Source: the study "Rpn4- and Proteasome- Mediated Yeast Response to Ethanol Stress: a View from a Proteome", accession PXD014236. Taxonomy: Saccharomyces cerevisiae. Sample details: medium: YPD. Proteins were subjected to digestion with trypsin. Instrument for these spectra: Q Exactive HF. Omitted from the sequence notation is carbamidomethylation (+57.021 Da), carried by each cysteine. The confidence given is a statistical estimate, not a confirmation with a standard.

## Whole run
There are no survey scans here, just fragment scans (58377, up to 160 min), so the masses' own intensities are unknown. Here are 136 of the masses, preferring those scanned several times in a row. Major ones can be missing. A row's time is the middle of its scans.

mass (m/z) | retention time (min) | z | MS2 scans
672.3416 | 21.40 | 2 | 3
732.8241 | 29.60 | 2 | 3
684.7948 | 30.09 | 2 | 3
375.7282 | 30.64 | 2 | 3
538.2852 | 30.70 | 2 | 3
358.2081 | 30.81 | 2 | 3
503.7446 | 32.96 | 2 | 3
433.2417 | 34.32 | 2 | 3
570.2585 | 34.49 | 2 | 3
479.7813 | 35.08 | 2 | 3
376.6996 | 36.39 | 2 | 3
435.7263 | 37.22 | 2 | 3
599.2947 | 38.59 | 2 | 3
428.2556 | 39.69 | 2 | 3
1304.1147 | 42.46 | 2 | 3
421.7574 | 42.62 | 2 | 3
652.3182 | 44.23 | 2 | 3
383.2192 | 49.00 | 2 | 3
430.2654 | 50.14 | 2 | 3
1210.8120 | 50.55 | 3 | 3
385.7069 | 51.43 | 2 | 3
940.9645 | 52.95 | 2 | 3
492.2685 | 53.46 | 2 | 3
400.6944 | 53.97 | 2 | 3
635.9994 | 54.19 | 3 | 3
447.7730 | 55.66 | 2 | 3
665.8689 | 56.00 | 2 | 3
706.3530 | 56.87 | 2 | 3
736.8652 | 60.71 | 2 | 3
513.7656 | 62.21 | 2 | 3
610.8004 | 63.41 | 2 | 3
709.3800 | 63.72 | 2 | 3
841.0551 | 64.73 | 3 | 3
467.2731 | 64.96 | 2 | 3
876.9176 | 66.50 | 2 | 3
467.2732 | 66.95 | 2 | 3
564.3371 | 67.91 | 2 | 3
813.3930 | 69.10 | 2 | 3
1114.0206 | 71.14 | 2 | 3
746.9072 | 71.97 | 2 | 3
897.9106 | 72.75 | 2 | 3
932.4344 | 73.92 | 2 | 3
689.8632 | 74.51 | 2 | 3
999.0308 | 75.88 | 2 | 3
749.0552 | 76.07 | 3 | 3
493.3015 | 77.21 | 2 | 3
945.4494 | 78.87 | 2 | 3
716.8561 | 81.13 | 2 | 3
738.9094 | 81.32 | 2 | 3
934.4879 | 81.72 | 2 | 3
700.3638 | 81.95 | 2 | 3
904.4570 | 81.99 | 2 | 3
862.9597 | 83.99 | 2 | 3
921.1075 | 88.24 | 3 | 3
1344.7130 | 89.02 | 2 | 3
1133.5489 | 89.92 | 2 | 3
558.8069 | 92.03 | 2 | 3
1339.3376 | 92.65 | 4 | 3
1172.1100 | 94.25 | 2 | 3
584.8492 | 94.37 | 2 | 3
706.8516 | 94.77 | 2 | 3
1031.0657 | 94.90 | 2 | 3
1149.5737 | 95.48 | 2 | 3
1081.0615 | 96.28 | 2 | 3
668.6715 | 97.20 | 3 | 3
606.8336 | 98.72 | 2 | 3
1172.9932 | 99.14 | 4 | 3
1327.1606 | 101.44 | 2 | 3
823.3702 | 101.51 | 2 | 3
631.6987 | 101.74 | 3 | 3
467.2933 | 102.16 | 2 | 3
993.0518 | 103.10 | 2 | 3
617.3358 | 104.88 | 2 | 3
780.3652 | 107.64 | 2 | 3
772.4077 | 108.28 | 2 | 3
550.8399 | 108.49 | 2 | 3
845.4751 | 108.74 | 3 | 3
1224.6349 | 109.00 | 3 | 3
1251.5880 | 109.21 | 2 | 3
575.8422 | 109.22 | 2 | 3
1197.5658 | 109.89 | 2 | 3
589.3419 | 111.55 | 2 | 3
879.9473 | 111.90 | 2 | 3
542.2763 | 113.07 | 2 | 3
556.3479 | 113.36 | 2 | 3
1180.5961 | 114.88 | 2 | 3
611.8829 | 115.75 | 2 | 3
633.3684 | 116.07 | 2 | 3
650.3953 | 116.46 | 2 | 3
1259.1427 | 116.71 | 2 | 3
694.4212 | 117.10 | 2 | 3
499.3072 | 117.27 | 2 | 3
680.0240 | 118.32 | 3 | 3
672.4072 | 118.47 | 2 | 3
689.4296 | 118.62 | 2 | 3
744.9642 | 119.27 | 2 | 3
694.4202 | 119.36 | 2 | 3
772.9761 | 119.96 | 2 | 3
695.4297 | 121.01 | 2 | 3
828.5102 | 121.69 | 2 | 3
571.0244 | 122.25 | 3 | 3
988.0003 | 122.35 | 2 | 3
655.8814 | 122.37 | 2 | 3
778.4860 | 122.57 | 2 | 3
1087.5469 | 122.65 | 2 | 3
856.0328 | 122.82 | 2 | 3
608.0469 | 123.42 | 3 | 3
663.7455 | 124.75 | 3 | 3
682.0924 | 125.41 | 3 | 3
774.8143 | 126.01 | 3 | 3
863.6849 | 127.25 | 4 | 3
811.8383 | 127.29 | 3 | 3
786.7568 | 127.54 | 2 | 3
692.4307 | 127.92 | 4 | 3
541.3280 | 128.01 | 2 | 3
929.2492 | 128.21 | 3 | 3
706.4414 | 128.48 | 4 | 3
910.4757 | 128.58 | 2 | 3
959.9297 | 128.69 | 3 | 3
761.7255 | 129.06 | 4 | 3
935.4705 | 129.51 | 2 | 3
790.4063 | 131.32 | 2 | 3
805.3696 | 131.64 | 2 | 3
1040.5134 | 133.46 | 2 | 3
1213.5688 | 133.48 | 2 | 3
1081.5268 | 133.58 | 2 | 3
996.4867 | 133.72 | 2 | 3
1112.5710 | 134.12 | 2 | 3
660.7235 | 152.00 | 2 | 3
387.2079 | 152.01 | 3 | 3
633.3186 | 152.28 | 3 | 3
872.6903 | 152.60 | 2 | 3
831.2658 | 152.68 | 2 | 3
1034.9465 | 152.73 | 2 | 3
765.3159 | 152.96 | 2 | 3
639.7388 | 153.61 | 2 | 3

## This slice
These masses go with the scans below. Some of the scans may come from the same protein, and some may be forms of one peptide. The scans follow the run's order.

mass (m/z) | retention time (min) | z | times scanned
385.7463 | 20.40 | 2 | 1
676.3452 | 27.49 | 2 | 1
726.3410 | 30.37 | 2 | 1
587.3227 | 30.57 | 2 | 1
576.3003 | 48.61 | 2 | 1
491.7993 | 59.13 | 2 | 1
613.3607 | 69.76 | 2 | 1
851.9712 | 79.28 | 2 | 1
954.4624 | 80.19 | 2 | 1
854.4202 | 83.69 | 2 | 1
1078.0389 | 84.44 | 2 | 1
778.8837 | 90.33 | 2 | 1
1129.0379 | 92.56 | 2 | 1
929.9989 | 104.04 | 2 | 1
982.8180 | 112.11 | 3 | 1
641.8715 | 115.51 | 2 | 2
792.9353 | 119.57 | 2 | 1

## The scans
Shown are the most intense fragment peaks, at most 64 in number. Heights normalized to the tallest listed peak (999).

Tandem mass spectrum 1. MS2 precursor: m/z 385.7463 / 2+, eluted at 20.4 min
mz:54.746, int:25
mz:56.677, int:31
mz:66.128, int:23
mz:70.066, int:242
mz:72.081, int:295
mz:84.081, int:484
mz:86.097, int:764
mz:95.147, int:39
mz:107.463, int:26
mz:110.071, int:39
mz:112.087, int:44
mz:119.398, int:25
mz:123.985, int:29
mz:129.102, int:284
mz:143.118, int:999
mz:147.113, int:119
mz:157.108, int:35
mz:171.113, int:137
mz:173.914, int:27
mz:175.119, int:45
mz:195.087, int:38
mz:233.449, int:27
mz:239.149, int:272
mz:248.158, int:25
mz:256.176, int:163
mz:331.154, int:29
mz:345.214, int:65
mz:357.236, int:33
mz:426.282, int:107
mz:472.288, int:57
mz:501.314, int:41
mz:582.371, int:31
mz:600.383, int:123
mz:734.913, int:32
Top candidate: GLVRPTK, 99%
Marked peaks: 147.11 = y1; 248.16 = y2; 345.21 = y3; 501.31 = y4; 600.38 = y5; 357.24 = y6++; 171.11 = b2; 426.28 = b4; 129.10 = y1-H2O; 582.37 = y5-H2O; 143.12 = a2; 256.18 = int(VR); 70.07 = immonium P; 72.08 = immonium V; 84.08 = immonium K-NH3; 86.10 = immonium L/I; 112.09 = immonium R-NH3

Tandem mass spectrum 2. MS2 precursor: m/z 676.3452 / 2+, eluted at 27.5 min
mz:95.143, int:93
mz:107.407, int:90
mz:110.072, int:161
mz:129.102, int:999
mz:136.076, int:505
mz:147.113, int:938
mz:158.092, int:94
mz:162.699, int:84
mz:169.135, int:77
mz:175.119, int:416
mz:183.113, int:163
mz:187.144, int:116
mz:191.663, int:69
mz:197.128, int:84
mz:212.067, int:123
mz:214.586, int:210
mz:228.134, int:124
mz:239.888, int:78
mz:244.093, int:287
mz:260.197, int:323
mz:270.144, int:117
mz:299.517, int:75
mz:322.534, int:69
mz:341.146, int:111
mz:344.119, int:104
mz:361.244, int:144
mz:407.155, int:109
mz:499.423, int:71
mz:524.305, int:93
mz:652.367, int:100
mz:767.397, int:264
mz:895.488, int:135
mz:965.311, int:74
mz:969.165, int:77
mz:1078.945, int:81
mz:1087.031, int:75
Top candidate: INNDKDQYTIK, 99%
Marked peaks: 147.11 = y1; 260.20 = y2; 361.24 = y3; 524.31 = y4; 652.37 = y5; 767.40 = y6; 895.49 = y7; 228.13 = b2; 129.10 = y1-H2O; 344.12 = int(NND); 407.16 = int(DQY); 136.08 = immonium Y

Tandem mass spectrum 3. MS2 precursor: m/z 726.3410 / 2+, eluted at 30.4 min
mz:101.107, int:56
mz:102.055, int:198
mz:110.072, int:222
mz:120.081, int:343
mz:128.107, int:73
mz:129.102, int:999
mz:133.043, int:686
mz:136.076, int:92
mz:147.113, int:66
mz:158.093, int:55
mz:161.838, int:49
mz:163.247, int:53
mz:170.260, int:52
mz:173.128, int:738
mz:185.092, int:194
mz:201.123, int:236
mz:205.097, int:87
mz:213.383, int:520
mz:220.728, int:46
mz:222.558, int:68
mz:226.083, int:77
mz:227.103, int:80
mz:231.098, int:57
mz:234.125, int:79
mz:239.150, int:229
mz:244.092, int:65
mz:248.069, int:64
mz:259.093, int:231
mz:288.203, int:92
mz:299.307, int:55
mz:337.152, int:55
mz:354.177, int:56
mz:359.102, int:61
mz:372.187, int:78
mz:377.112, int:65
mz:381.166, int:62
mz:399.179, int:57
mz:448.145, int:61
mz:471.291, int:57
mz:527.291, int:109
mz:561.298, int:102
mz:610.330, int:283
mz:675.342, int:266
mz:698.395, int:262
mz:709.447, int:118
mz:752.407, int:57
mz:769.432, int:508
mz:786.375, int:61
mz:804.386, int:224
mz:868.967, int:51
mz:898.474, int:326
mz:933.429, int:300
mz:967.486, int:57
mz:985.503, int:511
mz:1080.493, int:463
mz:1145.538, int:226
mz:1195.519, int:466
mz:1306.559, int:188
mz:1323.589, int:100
Top candidate: KQDFEENGSLER, 99%
Marked peaks: 561.30 = y5; 675.34 = y6; 804.39 = y7; 933.43 = y8; 1080.49 = y9; 1195.52 = y10; 1323.59 = y11; 372.19 = b3; 158.09 = y1-NH3; 786.38 = y7-H2O; 1306.56 = y11-NH3; 239.15 = b2-H2O; 354.18 = b3-H2O; 101.11 = a1; 102.06 = immonium E; 120.08 = immonium F

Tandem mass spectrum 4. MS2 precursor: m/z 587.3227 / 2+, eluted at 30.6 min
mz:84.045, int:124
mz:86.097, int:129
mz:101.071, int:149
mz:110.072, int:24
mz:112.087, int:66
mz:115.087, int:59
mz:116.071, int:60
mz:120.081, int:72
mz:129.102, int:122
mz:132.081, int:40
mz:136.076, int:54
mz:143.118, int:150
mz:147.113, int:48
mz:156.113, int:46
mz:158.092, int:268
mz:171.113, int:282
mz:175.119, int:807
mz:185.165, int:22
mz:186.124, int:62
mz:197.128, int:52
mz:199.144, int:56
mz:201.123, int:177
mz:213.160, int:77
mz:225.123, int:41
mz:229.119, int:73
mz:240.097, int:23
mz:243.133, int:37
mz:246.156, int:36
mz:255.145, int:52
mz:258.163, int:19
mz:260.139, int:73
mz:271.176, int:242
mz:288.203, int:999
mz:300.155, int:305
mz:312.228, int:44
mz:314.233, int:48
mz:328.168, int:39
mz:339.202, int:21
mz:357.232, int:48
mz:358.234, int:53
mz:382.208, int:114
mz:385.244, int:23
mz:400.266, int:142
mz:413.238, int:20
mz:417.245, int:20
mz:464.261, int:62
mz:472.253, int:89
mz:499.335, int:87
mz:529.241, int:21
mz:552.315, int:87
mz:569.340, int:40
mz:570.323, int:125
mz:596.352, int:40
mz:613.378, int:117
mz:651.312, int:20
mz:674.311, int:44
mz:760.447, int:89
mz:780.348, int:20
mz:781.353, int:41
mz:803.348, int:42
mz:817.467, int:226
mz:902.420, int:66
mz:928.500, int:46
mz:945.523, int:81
Top candidate: VEQGFNVKPR, 99%
Marked peaks: 175.12 = y1; 400.27 = y3; 499.34 = y4; 613.38 = y5; 760.45 = y6; 817.47 = y7; 945.52 = y8; 229.12 = b2; 158.09 = y1-NH3; 255.15 = y2-NH3; 596.35 = y5-NH3; 928.50 = y8-NH3; 201.12 = a2; 84.05 = immonium E-H2O; 101.07 = immonium Q; 112.09 = immonium R-NH3; 120.08 = immonium F

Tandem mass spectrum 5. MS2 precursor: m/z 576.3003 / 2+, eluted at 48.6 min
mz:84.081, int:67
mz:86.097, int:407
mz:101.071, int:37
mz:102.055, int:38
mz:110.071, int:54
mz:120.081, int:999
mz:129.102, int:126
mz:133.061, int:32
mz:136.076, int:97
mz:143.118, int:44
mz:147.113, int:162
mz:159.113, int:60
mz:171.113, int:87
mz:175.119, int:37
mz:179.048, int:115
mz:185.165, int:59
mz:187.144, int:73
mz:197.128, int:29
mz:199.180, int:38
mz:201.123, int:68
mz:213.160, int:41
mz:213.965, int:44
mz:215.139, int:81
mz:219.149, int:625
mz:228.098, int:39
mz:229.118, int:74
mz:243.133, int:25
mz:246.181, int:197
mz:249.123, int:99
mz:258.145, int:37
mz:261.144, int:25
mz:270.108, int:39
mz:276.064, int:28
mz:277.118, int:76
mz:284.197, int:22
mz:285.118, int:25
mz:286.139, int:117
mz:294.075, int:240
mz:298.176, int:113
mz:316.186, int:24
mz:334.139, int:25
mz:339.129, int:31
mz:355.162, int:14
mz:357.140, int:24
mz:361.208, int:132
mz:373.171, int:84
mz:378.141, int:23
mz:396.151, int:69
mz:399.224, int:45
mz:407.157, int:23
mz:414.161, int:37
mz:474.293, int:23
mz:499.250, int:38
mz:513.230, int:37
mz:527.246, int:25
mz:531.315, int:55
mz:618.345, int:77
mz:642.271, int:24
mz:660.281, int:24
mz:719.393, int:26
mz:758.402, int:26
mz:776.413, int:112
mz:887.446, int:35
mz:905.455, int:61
Top candidate: VFEGTSGIDVK, 99%
Marked peaks: 147.11 = y1; 246.18 = y2; 361.21 = y3; 474.29 = y4; 531.32 = y5; 618.35 = y6; 719.39 = y7; 776.41 = y8; 905.46 = y9; 129.10 = y1-H2O; 758.40 = y8-H2O; 887.45 = y9-H2O; 219.15 = a2; 143.12 = int(GI-CO); 171.11 = int(GI); 201.12 = int(ID-CO); 229.12 = int(ID); 249.12 = int(FE-CO); 258.15 = int(SGI); 277.12 = int(FE); 286.14 = int(GID); 334.14 = int(FEG); 373.17 = int(SGID); 84.08 = immonium K-NH3; 86.10 = immonium L/I; 102.06 = immonium E; 120.08 = immonium F

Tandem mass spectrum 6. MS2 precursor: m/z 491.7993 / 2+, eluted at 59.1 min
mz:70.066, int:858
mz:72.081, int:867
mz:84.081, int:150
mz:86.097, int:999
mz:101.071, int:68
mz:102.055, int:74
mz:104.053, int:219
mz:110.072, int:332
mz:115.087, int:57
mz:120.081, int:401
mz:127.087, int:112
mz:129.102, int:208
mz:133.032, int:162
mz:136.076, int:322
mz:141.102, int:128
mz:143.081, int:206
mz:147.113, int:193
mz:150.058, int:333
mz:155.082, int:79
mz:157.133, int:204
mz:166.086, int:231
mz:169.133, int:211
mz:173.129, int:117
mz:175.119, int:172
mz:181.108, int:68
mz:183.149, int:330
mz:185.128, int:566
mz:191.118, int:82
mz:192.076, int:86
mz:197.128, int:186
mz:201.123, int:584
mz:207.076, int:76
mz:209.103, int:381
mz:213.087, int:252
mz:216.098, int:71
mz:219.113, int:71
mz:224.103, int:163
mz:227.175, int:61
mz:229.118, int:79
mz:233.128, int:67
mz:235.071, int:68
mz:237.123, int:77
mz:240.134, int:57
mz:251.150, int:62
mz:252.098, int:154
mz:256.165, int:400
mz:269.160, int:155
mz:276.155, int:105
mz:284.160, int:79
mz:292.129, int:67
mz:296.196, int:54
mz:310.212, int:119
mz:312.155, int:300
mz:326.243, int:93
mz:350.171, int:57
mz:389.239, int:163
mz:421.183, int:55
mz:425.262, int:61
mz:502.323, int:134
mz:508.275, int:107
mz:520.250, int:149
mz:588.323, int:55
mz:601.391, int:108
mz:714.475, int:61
Top candidate: NGPLVILEK, 90%
Marked peaks: 147.11 = y1; 276.16 = y2; 389.24 = y3; 502.32 = y4; 601.39 = y5; 714.48 = y6; 129.10 = y1-H2O; 252.10 = b3-NH3; 310.21 = int(PLV); 326.24 = int(LVI); 70.07 = immonium P; 72.08 = immonium V; 84.08 = immonium K-NH3; 86.10 = immonium L/I; 102.06 = immonium E

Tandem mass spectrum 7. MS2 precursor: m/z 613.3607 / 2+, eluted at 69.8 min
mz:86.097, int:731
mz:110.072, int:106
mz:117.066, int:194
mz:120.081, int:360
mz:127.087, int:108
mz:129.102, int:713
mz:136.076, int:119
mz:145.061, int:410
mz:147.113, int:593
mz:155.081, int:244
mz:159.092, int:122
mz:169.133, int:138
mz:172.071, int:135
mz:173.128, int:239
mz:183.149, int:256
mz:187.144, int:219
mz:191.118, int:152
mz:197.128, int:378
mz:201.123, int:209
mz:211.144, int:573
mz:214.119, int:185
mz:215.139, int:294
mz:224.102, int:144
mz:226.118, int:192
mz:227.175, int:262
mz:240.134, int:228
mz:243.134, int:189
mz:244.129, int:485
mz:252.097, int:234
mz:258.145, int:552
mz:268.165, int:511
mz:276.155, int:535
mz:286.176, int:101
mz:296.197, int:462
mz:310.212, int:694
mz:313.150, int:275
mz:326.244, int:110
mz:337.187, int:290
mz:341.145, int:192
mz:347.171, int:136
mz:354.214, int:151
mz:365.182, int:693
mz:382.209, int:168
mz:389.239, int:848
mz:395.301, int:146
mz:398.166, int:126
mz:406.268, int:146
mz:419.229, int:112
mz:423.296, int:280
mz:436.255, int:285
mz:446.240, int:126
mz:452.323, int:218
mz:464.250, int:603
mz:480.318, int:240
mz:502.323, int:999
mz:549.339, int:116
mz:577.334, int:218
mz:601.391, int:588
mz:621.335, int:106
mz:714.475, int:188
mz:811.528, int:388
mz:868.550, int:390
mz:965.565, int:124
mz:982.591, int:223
Against scan 6, this peptide measures about 243.12 Da heavier. Shared peaks include that scan's y1, y2, y3, y4, y5 and y6.
Top candidate: SGVNGPLVILEK, 99%
Marked peaks: 147.11 = y1; 276.16 = y2; 389.24 = y3; 502.32 = y4; 601.39 = y5; 714.48 = y6; 811.53 = y7; 406.27 = y7++; 868.55 = y8; 982.59 = y9; 145.06 = b2; 244.13 = b3; 129.10 = y1-H2O; 258.15 = y2-H2O; 965.57 = y9-NH3; 226.12 = b3-H2O; 341.15 = b4-NH3; 398.17 = b5-NH3; 117.07 = a2; 127.09 = int(GP-CO); 155.08 = int(GP); 172.07 = int(NG); 183.15 = int(PL-CO); 211.14 = int(PL); 214.12 = int(VN); 215.14 = int(LE-CO); 227.18 = int(IL); 243.13 = int(LE); 268.17 = int(GPL); 310.21 = int(PLV); 326.24 = int(LVI); 382.21 = int(NGPL); 423.30 = int(PLVI); 86.10 = immonium L/I

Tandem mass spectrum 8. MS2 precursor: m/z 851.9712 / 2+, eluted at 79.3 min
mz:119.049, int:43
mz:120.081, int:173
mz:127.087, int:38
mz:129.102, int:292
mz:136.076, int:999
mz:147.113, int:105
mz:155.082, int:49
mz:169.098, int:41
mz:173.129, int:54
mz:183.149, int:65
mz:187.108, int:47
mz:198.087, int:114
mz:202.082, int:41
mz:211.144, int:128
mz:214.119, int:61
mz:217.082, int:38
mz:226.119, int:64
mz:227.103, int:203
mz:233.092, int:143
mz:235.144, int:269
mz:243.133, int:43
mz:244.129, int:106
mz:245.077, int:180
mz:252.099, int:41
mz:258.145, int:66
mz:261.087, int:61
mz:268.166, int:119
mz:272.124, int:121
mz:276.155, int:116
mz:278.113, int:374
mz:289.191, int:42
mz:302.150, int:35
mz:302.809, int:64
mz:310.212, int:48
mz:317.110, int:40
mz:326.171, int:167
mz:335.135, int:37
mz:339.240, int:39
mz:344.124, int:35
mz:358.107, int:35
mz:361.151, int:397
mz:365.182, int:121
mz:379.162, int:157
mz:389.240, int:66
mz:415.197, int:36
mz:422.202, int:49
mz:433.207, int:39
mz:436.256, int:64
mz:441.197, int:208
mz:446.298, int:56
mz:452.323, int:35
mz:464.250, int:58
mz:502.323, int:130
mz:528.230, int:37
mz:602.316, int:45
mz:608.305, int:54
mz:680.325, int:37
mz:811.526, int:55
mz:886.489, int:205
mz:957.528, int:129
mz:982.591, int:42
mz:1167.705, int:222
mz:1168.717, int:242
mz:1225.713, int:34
Relative to scan 7, this peptide measures about 477.22 Da heavier. Recurring here: scan 7's y1, y2, y3, y4, y7 and y9.
Top candidate: YNTVSGVNGPLVILEK, 99%
Marked peaks: 147.11 = y1; 276.16 = y2; 389.24 = y3; 502.32 = y4; 811.53 = y7; 982.59 = y9; 1225.71 = y12; 278.11 = b2; 379.16 = b3; 129.10 = y1-H2O; 258.15 = y2-H2O; 261.09 = b2-NH3; 361.15 = b3-H2O; 226.12 = int(VSG-H2O); 244.13 = int(VSG); 268.17 = int(GPL); 310.21 = int(PLV); 136.08 = immonium Y

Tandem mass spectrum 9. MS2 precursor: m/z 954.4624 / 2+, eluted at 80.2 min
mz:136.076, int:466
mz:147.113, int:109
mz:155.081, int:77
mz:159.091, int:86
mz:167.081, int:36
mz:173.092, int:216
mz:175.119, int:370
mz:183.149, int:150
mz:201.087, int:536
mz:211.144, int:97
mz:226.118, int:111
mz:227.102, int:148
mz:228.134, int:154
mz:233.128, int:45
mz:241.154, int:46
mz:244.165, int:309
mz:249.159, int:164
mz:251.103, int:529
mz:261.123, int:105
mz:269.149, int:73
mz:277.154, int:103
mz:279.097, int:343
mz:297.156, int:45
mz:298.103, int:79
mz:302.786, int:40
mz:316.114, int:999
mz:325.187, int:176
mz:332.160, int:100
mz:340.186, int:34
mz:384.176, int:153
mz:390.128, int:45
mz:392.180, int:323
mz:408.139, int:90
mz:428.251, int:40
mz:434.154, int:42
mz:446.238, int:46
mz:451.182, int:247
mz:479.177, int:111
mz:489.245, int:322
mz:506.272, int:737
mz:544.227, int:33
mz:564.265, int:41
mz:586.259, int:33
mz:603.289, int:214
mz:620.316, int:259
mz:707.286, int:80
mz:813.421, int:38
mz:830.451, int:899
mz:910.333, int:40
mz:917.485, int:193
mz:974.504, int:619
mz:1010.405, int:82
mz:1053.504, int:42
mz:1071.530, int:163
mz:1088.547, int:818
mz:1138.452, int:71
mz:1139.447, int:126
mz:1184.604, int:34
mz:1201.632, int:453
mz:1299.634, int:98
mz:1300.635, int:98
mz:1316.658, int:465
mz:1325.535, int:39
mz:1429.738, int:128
Top candidate: AEDYLDINGSPINPYAR, 99%
Marked peaks: 175.12 = y1; 506.27 = y4; 620.32 = y5; 830.45 = y7; 917.49 = y8; 974.50 = y9; 1088.55 = y10; 1201.63 = y11; 1316.66 = y12; 1429.74 = y13; 201.09 = b2; 316.11 = b3; 479.18 = b4; 707.29 = b6; 489.25 = y4-NH3; 603.29 = y5-NH3; 813.42 = y7-NH3; 1071.53 = y10-NH3; 1184.60 = y11-NH3; 1299.63 = y12-NH3; 298.10 = b3-H2O; 173.09 = a2; 451.18 = a4; 183.15 = int(PI-CO); 211.14 = int(PI); 228.13 = int(IN); 233.13 = int(PY-CO); 249.16 = int(YL-CO); 251.10 = int(DY-CO); 261.12 = int(PY); 277.15 = int(YL); 279.10 = int(DY); 325.19 = int(PIN); 332.16 = int(PYA); 390.13 = int(EDY-H2O); 392.18 = int(DYL); 408.14 = int(EDY); 136.08 = immonium Y; 1300.64 = y12-NH3 M+1

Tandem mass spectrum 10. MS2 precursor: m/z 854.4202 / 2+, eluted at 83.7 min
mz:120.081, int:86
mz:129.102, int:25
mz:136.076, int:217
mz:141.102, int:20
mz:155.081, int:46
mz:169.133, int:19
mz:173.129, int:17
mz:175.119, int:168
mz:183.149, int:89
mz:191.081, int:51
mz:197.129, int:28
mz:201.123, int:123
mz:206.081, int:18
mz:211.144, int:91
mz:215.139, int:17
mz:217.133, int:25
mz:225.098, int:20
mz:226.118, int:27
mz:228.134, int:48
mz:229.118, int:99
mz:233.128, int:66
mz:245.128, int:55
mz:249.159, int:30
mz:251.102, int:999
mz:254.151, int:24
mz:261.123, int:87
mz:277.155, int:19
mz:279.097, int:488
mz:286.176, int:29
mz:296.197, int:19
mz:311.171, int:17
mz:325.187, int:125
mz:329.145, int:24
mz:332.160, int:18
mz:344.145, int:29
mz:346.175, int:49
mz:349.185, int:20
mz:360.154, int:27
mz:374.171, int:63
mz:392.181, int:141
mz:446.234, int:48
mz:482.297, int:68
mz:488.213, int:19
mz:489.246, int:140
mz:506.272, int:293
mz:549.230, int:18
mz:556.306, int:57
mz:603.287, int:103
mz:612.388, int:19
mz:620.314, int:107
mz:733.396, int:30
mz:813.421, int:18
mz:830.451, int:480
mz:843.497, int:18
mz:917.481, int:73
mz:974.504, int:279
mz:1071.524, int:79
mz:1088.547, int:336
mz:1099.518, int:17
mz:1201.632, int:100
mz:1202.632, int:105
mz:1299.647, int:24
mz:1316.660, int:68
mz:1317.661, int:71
Compared with scan 9, this peptide measures about 200.08 Da lighter. The peaks in common include that scan's y1, y4, y5, y7, y8, y9, y11 and y12. Moved by the same mass: scan 9's b4 to 279.10 (b2 here).
Top candidate: DYLDINGSPINPYAR, 99%
Marked peaks: 175.12 = y1; 506.27 = y4; 620.31 = y5; 733.40 = y6; 830.45 = y7; 917.48 = y8; 974.50 = y9; 1201.63 = y11; 1316.66 = y12; 279.10 = b2; 392.18 = b3; 489.25 = y4-NH3; 603.29 = y5-NH3; 813.42 = y7-NH3; 1071.52 = y10-NH3; 374.17 = b3-H2O; 251.10 = a2; 183.15 = int(PI-CO); 201.12 = int(LD-CO); 211.14 = int(PI); 228.13 = int(IN); 229.12 = int(LD); 233.13 = int(PY-CO); 249.16 = int(YL-CO); 261.12 = int(PY); 277.16 = int(YL); 325.19 = int(PIN); 332.16 = int(PYA); 136.08 = immonium Y; 1202.63 = y11 M+1; 1317.66 = y12 M+1

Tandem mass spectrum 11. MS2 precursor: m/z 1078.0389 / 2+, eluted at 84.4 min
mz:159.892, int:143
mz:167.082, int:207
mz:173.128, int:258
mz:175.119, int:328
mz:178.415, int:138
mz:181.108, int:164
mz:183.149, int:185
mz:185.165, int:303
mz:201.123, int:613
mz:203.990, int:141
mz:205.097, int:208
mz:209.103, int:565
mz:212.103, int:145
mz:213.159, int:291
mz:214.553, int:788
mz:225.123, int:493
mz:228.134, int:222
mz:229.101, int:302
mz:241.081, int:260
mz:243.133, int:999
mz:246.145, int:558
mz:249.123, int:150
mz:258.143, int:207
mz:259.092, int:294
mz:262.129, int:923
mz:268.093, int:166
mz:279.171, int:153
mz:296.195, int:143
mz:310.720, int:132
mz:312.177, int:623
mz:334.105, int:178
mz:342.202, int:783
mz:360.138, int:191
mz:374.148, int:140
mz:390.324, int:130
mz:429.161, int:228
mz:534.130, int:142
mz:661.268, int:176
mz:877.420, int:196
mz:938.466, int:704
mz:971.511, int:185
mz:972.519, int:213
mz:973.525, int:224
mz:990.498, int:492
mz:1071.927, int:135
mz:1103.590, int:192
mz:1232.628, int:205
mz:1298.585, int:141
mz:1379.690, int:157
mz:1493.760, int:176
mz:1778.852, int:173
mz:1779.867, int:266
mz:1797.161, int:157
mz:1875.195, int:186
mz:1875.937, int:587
Top candidate: HAAPPSTNFEILNEMLNTR, 90%
Marked peaks: 175.12 = y1; 877.42 = y7; 990.50 = y8; 1103.59 = y9; 1232.63 = y10; 1379.69 = y11; 1493.76 = y12; 1778.85 = y15; 1875.94 = y16; 938.47 = y16++; 209.10 = b2; 262.13 = b3-H2O; 181.11 = a2; 1779.87 = y15 M+1

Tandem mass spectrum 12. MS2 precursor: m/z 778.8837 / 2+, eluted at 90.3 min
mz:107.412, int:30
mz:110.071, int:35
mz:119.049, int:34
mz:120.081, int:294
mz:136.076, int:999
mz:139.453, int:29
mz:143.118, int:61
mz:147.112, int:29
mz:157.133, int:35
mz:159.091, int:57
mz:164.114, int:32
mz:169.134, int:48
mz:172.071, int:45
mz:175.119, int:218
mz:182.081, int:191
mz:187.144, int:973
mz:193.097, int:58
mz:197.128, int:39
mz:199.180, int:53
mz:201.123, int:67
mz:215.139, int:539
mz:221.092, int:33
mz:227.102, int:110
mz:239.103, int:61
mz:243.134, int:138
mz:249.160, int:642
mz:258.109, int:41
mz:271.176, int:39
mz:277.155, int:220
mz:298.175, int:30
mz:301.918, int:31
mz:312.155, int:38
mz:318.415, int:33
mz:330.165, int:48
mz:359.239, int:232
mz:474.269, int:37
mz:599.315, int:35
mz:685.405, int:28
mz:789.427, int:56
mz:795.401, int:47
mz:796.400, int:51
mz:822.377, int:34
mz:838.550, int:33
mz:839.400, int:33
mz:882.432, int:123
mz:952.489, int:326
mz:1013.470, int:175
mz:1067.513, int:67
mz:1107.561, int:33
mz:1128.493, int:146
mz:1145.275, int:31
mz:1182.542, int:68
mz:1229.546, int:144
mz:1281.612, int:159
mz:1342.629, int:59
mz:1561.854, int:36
Top candidate: TILTDMSSYADALR, 99%
Marked peaks: 175.12 = y1; 359.24 = y3; 474.27 = y4; 795.40 = y7; 882.43 = y8; 1013.47 = y9; 1128.49 = y10; 1229.55 = y11; 1342.63 = y12; 215.14 = b2; 271.18 = y2-NH3; 197.13 = b2-H2O; 187.14 = a2; 258.11 = int(ADA); 312.16 = int(LTD-H2O); 330.17 = int(LTD); 136.08 = immonium Y

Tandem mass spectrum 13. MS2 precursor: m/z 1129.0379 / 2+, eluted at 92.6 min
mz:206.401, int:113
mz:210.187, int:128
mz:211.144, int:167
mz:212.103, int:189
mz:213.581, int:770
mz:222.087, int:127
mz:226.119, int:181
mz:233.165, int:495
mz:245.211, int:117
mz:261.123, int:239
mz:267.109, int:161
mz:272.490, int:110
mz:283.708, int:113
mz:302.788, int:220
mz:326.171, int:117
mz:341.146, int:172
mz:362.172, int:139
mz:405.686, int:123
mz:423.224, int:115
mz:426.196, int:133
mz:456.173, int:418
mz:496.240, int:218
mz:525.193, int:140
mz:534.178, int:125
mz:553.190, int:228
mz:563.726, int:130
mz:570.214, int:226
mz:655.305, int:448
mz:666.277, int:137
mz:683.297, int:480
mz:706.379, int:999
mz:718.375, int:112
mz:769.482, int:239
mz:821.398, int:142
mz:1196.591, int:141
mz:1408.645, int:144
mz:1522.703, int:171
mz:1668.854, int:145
Top candidate: HEPALGQNDVFDLDPLSFDK, 90%
Marked peaks: 496.24 = y4; 706.38 = y6; 821.40 = y7; 1196.59 = y10; 267.11 = b2

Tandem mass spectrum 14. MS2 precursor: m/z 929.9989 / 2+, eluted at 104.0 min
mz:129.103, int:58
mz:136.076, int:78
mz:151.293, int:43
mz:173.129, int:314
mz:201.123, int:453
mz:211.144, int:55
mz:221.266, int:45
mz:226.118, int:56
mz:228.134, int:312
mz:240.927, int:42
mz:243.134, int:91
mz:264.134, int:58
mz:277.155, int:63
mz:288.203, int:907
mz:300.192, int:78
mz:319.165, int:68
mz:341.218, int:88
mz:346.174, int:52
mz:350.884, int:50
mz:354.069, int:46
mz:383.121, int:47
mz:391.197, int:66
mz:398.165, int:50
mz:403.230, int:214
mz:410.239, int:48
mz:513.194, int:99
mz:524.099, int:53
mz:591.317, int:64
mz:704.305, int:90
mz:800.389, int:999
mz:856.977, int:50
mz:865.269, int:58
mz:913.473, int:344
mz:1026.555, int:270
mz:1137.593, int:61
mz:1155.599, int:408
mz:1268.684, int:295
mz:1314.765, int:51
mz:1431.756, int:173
Top candidate: SLVQYIELLPNADDIR, 99%
Marked peaks: 288.20 = y2; 403.23 = y3; 800.39 = y7; 913.47 = y8; 1026.56 = y9; 1155.60 = y10; 1268.68 = y11; 1431.76 = y12; 201.12 = b2; 300.19 = b3; 591.32 = b5; 1137.59 = y10-H2O; 410.24 = b4-H2O; 173.13 = a2; 211.14 = int(LP); 228.13 = int(VQ); 243.13 = int(IE); 277.16 = int(YI); 341.22 = int(LVQ); 391.20 = int(VQY); 398.17 = int(PNAD); 513.19 = int(PNADD); 136.08 = immonium Y

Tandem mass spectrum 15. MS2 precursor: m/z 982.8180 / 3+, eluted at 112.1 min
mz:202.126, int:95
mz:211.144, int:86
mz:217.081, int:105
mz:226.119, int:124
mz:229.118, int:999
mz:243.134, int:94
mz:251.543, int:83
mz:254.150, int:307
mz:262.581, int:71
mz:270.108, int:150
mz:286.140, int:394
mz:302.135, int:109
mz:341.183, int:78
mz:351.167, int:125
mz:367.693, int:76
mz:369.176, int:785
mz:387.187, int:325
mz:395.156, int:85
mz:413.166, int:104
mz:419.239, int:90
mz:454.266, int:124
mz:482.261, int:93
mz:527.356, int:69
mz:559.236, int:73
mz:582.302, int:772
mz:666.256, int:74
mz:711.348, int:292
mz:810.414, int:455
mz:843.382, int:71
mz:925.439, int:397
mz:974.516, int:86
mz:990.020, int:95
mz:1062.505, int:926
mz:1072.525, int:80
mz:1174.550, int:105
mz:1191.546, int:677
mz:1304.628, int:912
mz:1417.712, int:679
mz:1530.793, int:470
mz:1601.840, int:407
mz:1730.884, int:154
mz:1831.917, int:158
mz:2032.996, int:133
Top candidate: DLGTIESAQAETEALLLEHDVEYRPF, 99%
Marked peaks: 419.24 = y3; 582.30 = y4; 711.35 = y5; 810.41 = y6; 925.44 = y7; 1062.51 = y8; 1191.55 = y9; 1304.63 = y10; 1417.71 = y11; 1530.79 = y12; 1601.84 = y13; 1730.88 = y14; 1831.92 = y15; 229.12 = b2; 286.14 = b3; 387.19 = b4; 369.18 = b4-H2O; 482.26 = b5-H2O; 1174.55 = b22-NH3++; 217.08 = int(ES); 243.13 = int(IE); 302.14 = int(AET)

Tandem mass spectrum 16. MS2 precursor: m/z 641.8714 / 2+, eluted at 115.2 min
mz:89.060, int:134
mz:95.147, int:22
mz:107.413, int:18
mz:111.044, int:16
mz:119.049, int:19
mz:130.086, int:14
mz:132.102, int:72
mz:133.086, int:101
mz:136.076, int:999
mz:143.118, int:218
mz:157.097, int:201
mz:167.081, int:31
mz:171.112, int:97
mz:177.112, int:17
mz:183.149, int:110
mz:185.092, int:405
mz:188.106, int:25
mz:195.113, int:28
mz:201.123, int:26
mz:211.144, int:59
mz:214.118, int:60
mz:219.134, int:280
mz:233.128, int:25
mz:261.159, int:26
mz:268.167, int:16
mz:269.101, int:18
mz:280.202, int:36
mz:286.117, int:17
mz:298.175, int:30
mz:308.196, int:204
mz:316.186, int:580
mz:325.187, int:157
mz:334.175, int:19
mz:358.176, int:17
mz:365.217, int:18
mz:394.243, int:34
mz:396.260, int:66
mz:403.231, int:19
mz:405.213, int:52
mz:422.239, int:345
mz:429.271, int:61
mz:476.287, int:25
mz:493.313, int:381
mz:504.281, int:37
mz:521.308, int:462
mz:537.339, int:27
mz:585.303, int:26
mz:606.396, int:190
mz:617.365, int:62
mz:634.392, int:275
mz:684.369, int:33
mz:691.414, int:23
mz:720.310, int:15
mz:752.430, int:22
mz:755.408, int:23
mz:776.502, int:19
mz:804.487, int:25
Top candidate: GIYPPINVLPSL, 99%
Marked peaks: 132.10 = y1; 219.13 = y2; 316.19 = y3; 429.27 = y4; 171.11 = b2; 334.18 = b3; 755.41 = b7; 201.12 = y2-H2O; 298.18 = y3-H2O; 143.12 = a2; 308.20 = int(PPI); 325.19 = int(PIN); 358.18 = int(YPP); 422.24 = int(PPIN); 521.31 = int(PPINV); 537.34 = int(PINVL); 634.39 = int(PPINVL); 136.08 = immonium Y

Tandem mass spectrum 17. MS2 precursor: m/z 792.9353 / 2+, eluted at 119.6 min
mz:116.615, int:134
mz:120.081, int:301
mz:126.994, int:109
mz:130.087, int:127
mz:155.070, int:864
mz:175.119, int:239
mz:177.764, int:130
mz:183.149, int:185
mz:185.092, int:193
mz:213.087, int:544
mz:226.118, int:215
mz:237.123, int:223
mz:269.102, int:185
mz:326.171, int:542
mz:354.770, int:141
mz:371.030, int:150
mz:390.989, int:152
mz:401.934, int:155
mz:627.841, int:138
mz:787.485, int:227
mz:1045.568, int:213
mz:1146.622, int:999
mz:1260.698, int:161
Top candidate: DPLLTEEVVMGLLR, 90%
Marked peaks: 175.12 = y1; 787.49 = y7; 1045.57 = y9; 1146.62 = y10; 213.09 = b2; 326.17 = b3; 185.09 = a2

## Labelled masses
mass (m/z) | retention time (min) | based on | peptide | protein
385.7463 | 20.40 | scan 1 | GLVRPTK | VMA2
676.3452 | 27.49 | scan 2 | INNDKDQYTIK | RTS1
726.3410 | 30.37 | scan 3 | KQDFEENGSLER | VMA2
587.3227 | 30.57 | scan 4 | VEQGFNVKPR | VMA2
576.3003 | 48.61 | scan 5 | VFEGTSGIDVK | VMA2
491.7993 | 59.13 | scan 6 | NGPLVILEK | VMA2
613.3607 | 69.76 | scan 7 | SGVNGPLVILEK | VMA2
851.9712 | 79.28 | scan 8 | YNTVSGVNGPLVILEK | VMA2
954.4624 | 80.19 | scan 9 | AEDYLDINGSPINPYAR | VMA2
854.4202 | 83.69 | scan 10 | DYLDINGSPINPYAR | VMA2
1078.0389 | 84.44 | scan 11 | HAAPPSTNFEILNEMLNTR | DIS3
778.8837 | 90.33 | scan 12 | TILTDMSSYADALR | VMA2
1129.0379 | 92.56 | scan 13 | HEPALGQNDVFDLDPLSFDK | SEC15
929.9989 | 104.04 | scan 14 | SLVQYIELLPNADDIR | DIS3
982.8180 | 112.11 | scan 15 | DLGTIESAQAETEALLLEHDVEYRPF | DIS3
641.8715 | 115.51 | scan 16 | GIYPPINVLPSL | VMA2
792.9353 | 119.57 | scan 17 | DPLLTEEVVMGLLR | RTS1

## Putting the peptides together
- Scans 1, 3, 4, 5, 6, 7, 8, 9, 10, 12 and 16: 11 peptides of V-type proton ATPase subunit B (VMA2, P16140). These scans cover residues 16-25, 28-43, 79-89, 128-144, 192-198, 226-237, 276-289 and 368-379 of its 517 residues.
- Scans 2 and 17: 2 peptides of Serine/threonine-protein phosphatase 2A 56 kDa regulatory subunit delta isoform (RTS1, P38903). These scans cover residues 527-540 and 717-727 of its 757 residues.
- Scans 11, 14 and 15: 3 peptides of Exosome complex exonuclease DIS3 (DIS3, Q08162). These scans cover residues 217-232, 470-495 and 755-773 of its 1001 residues.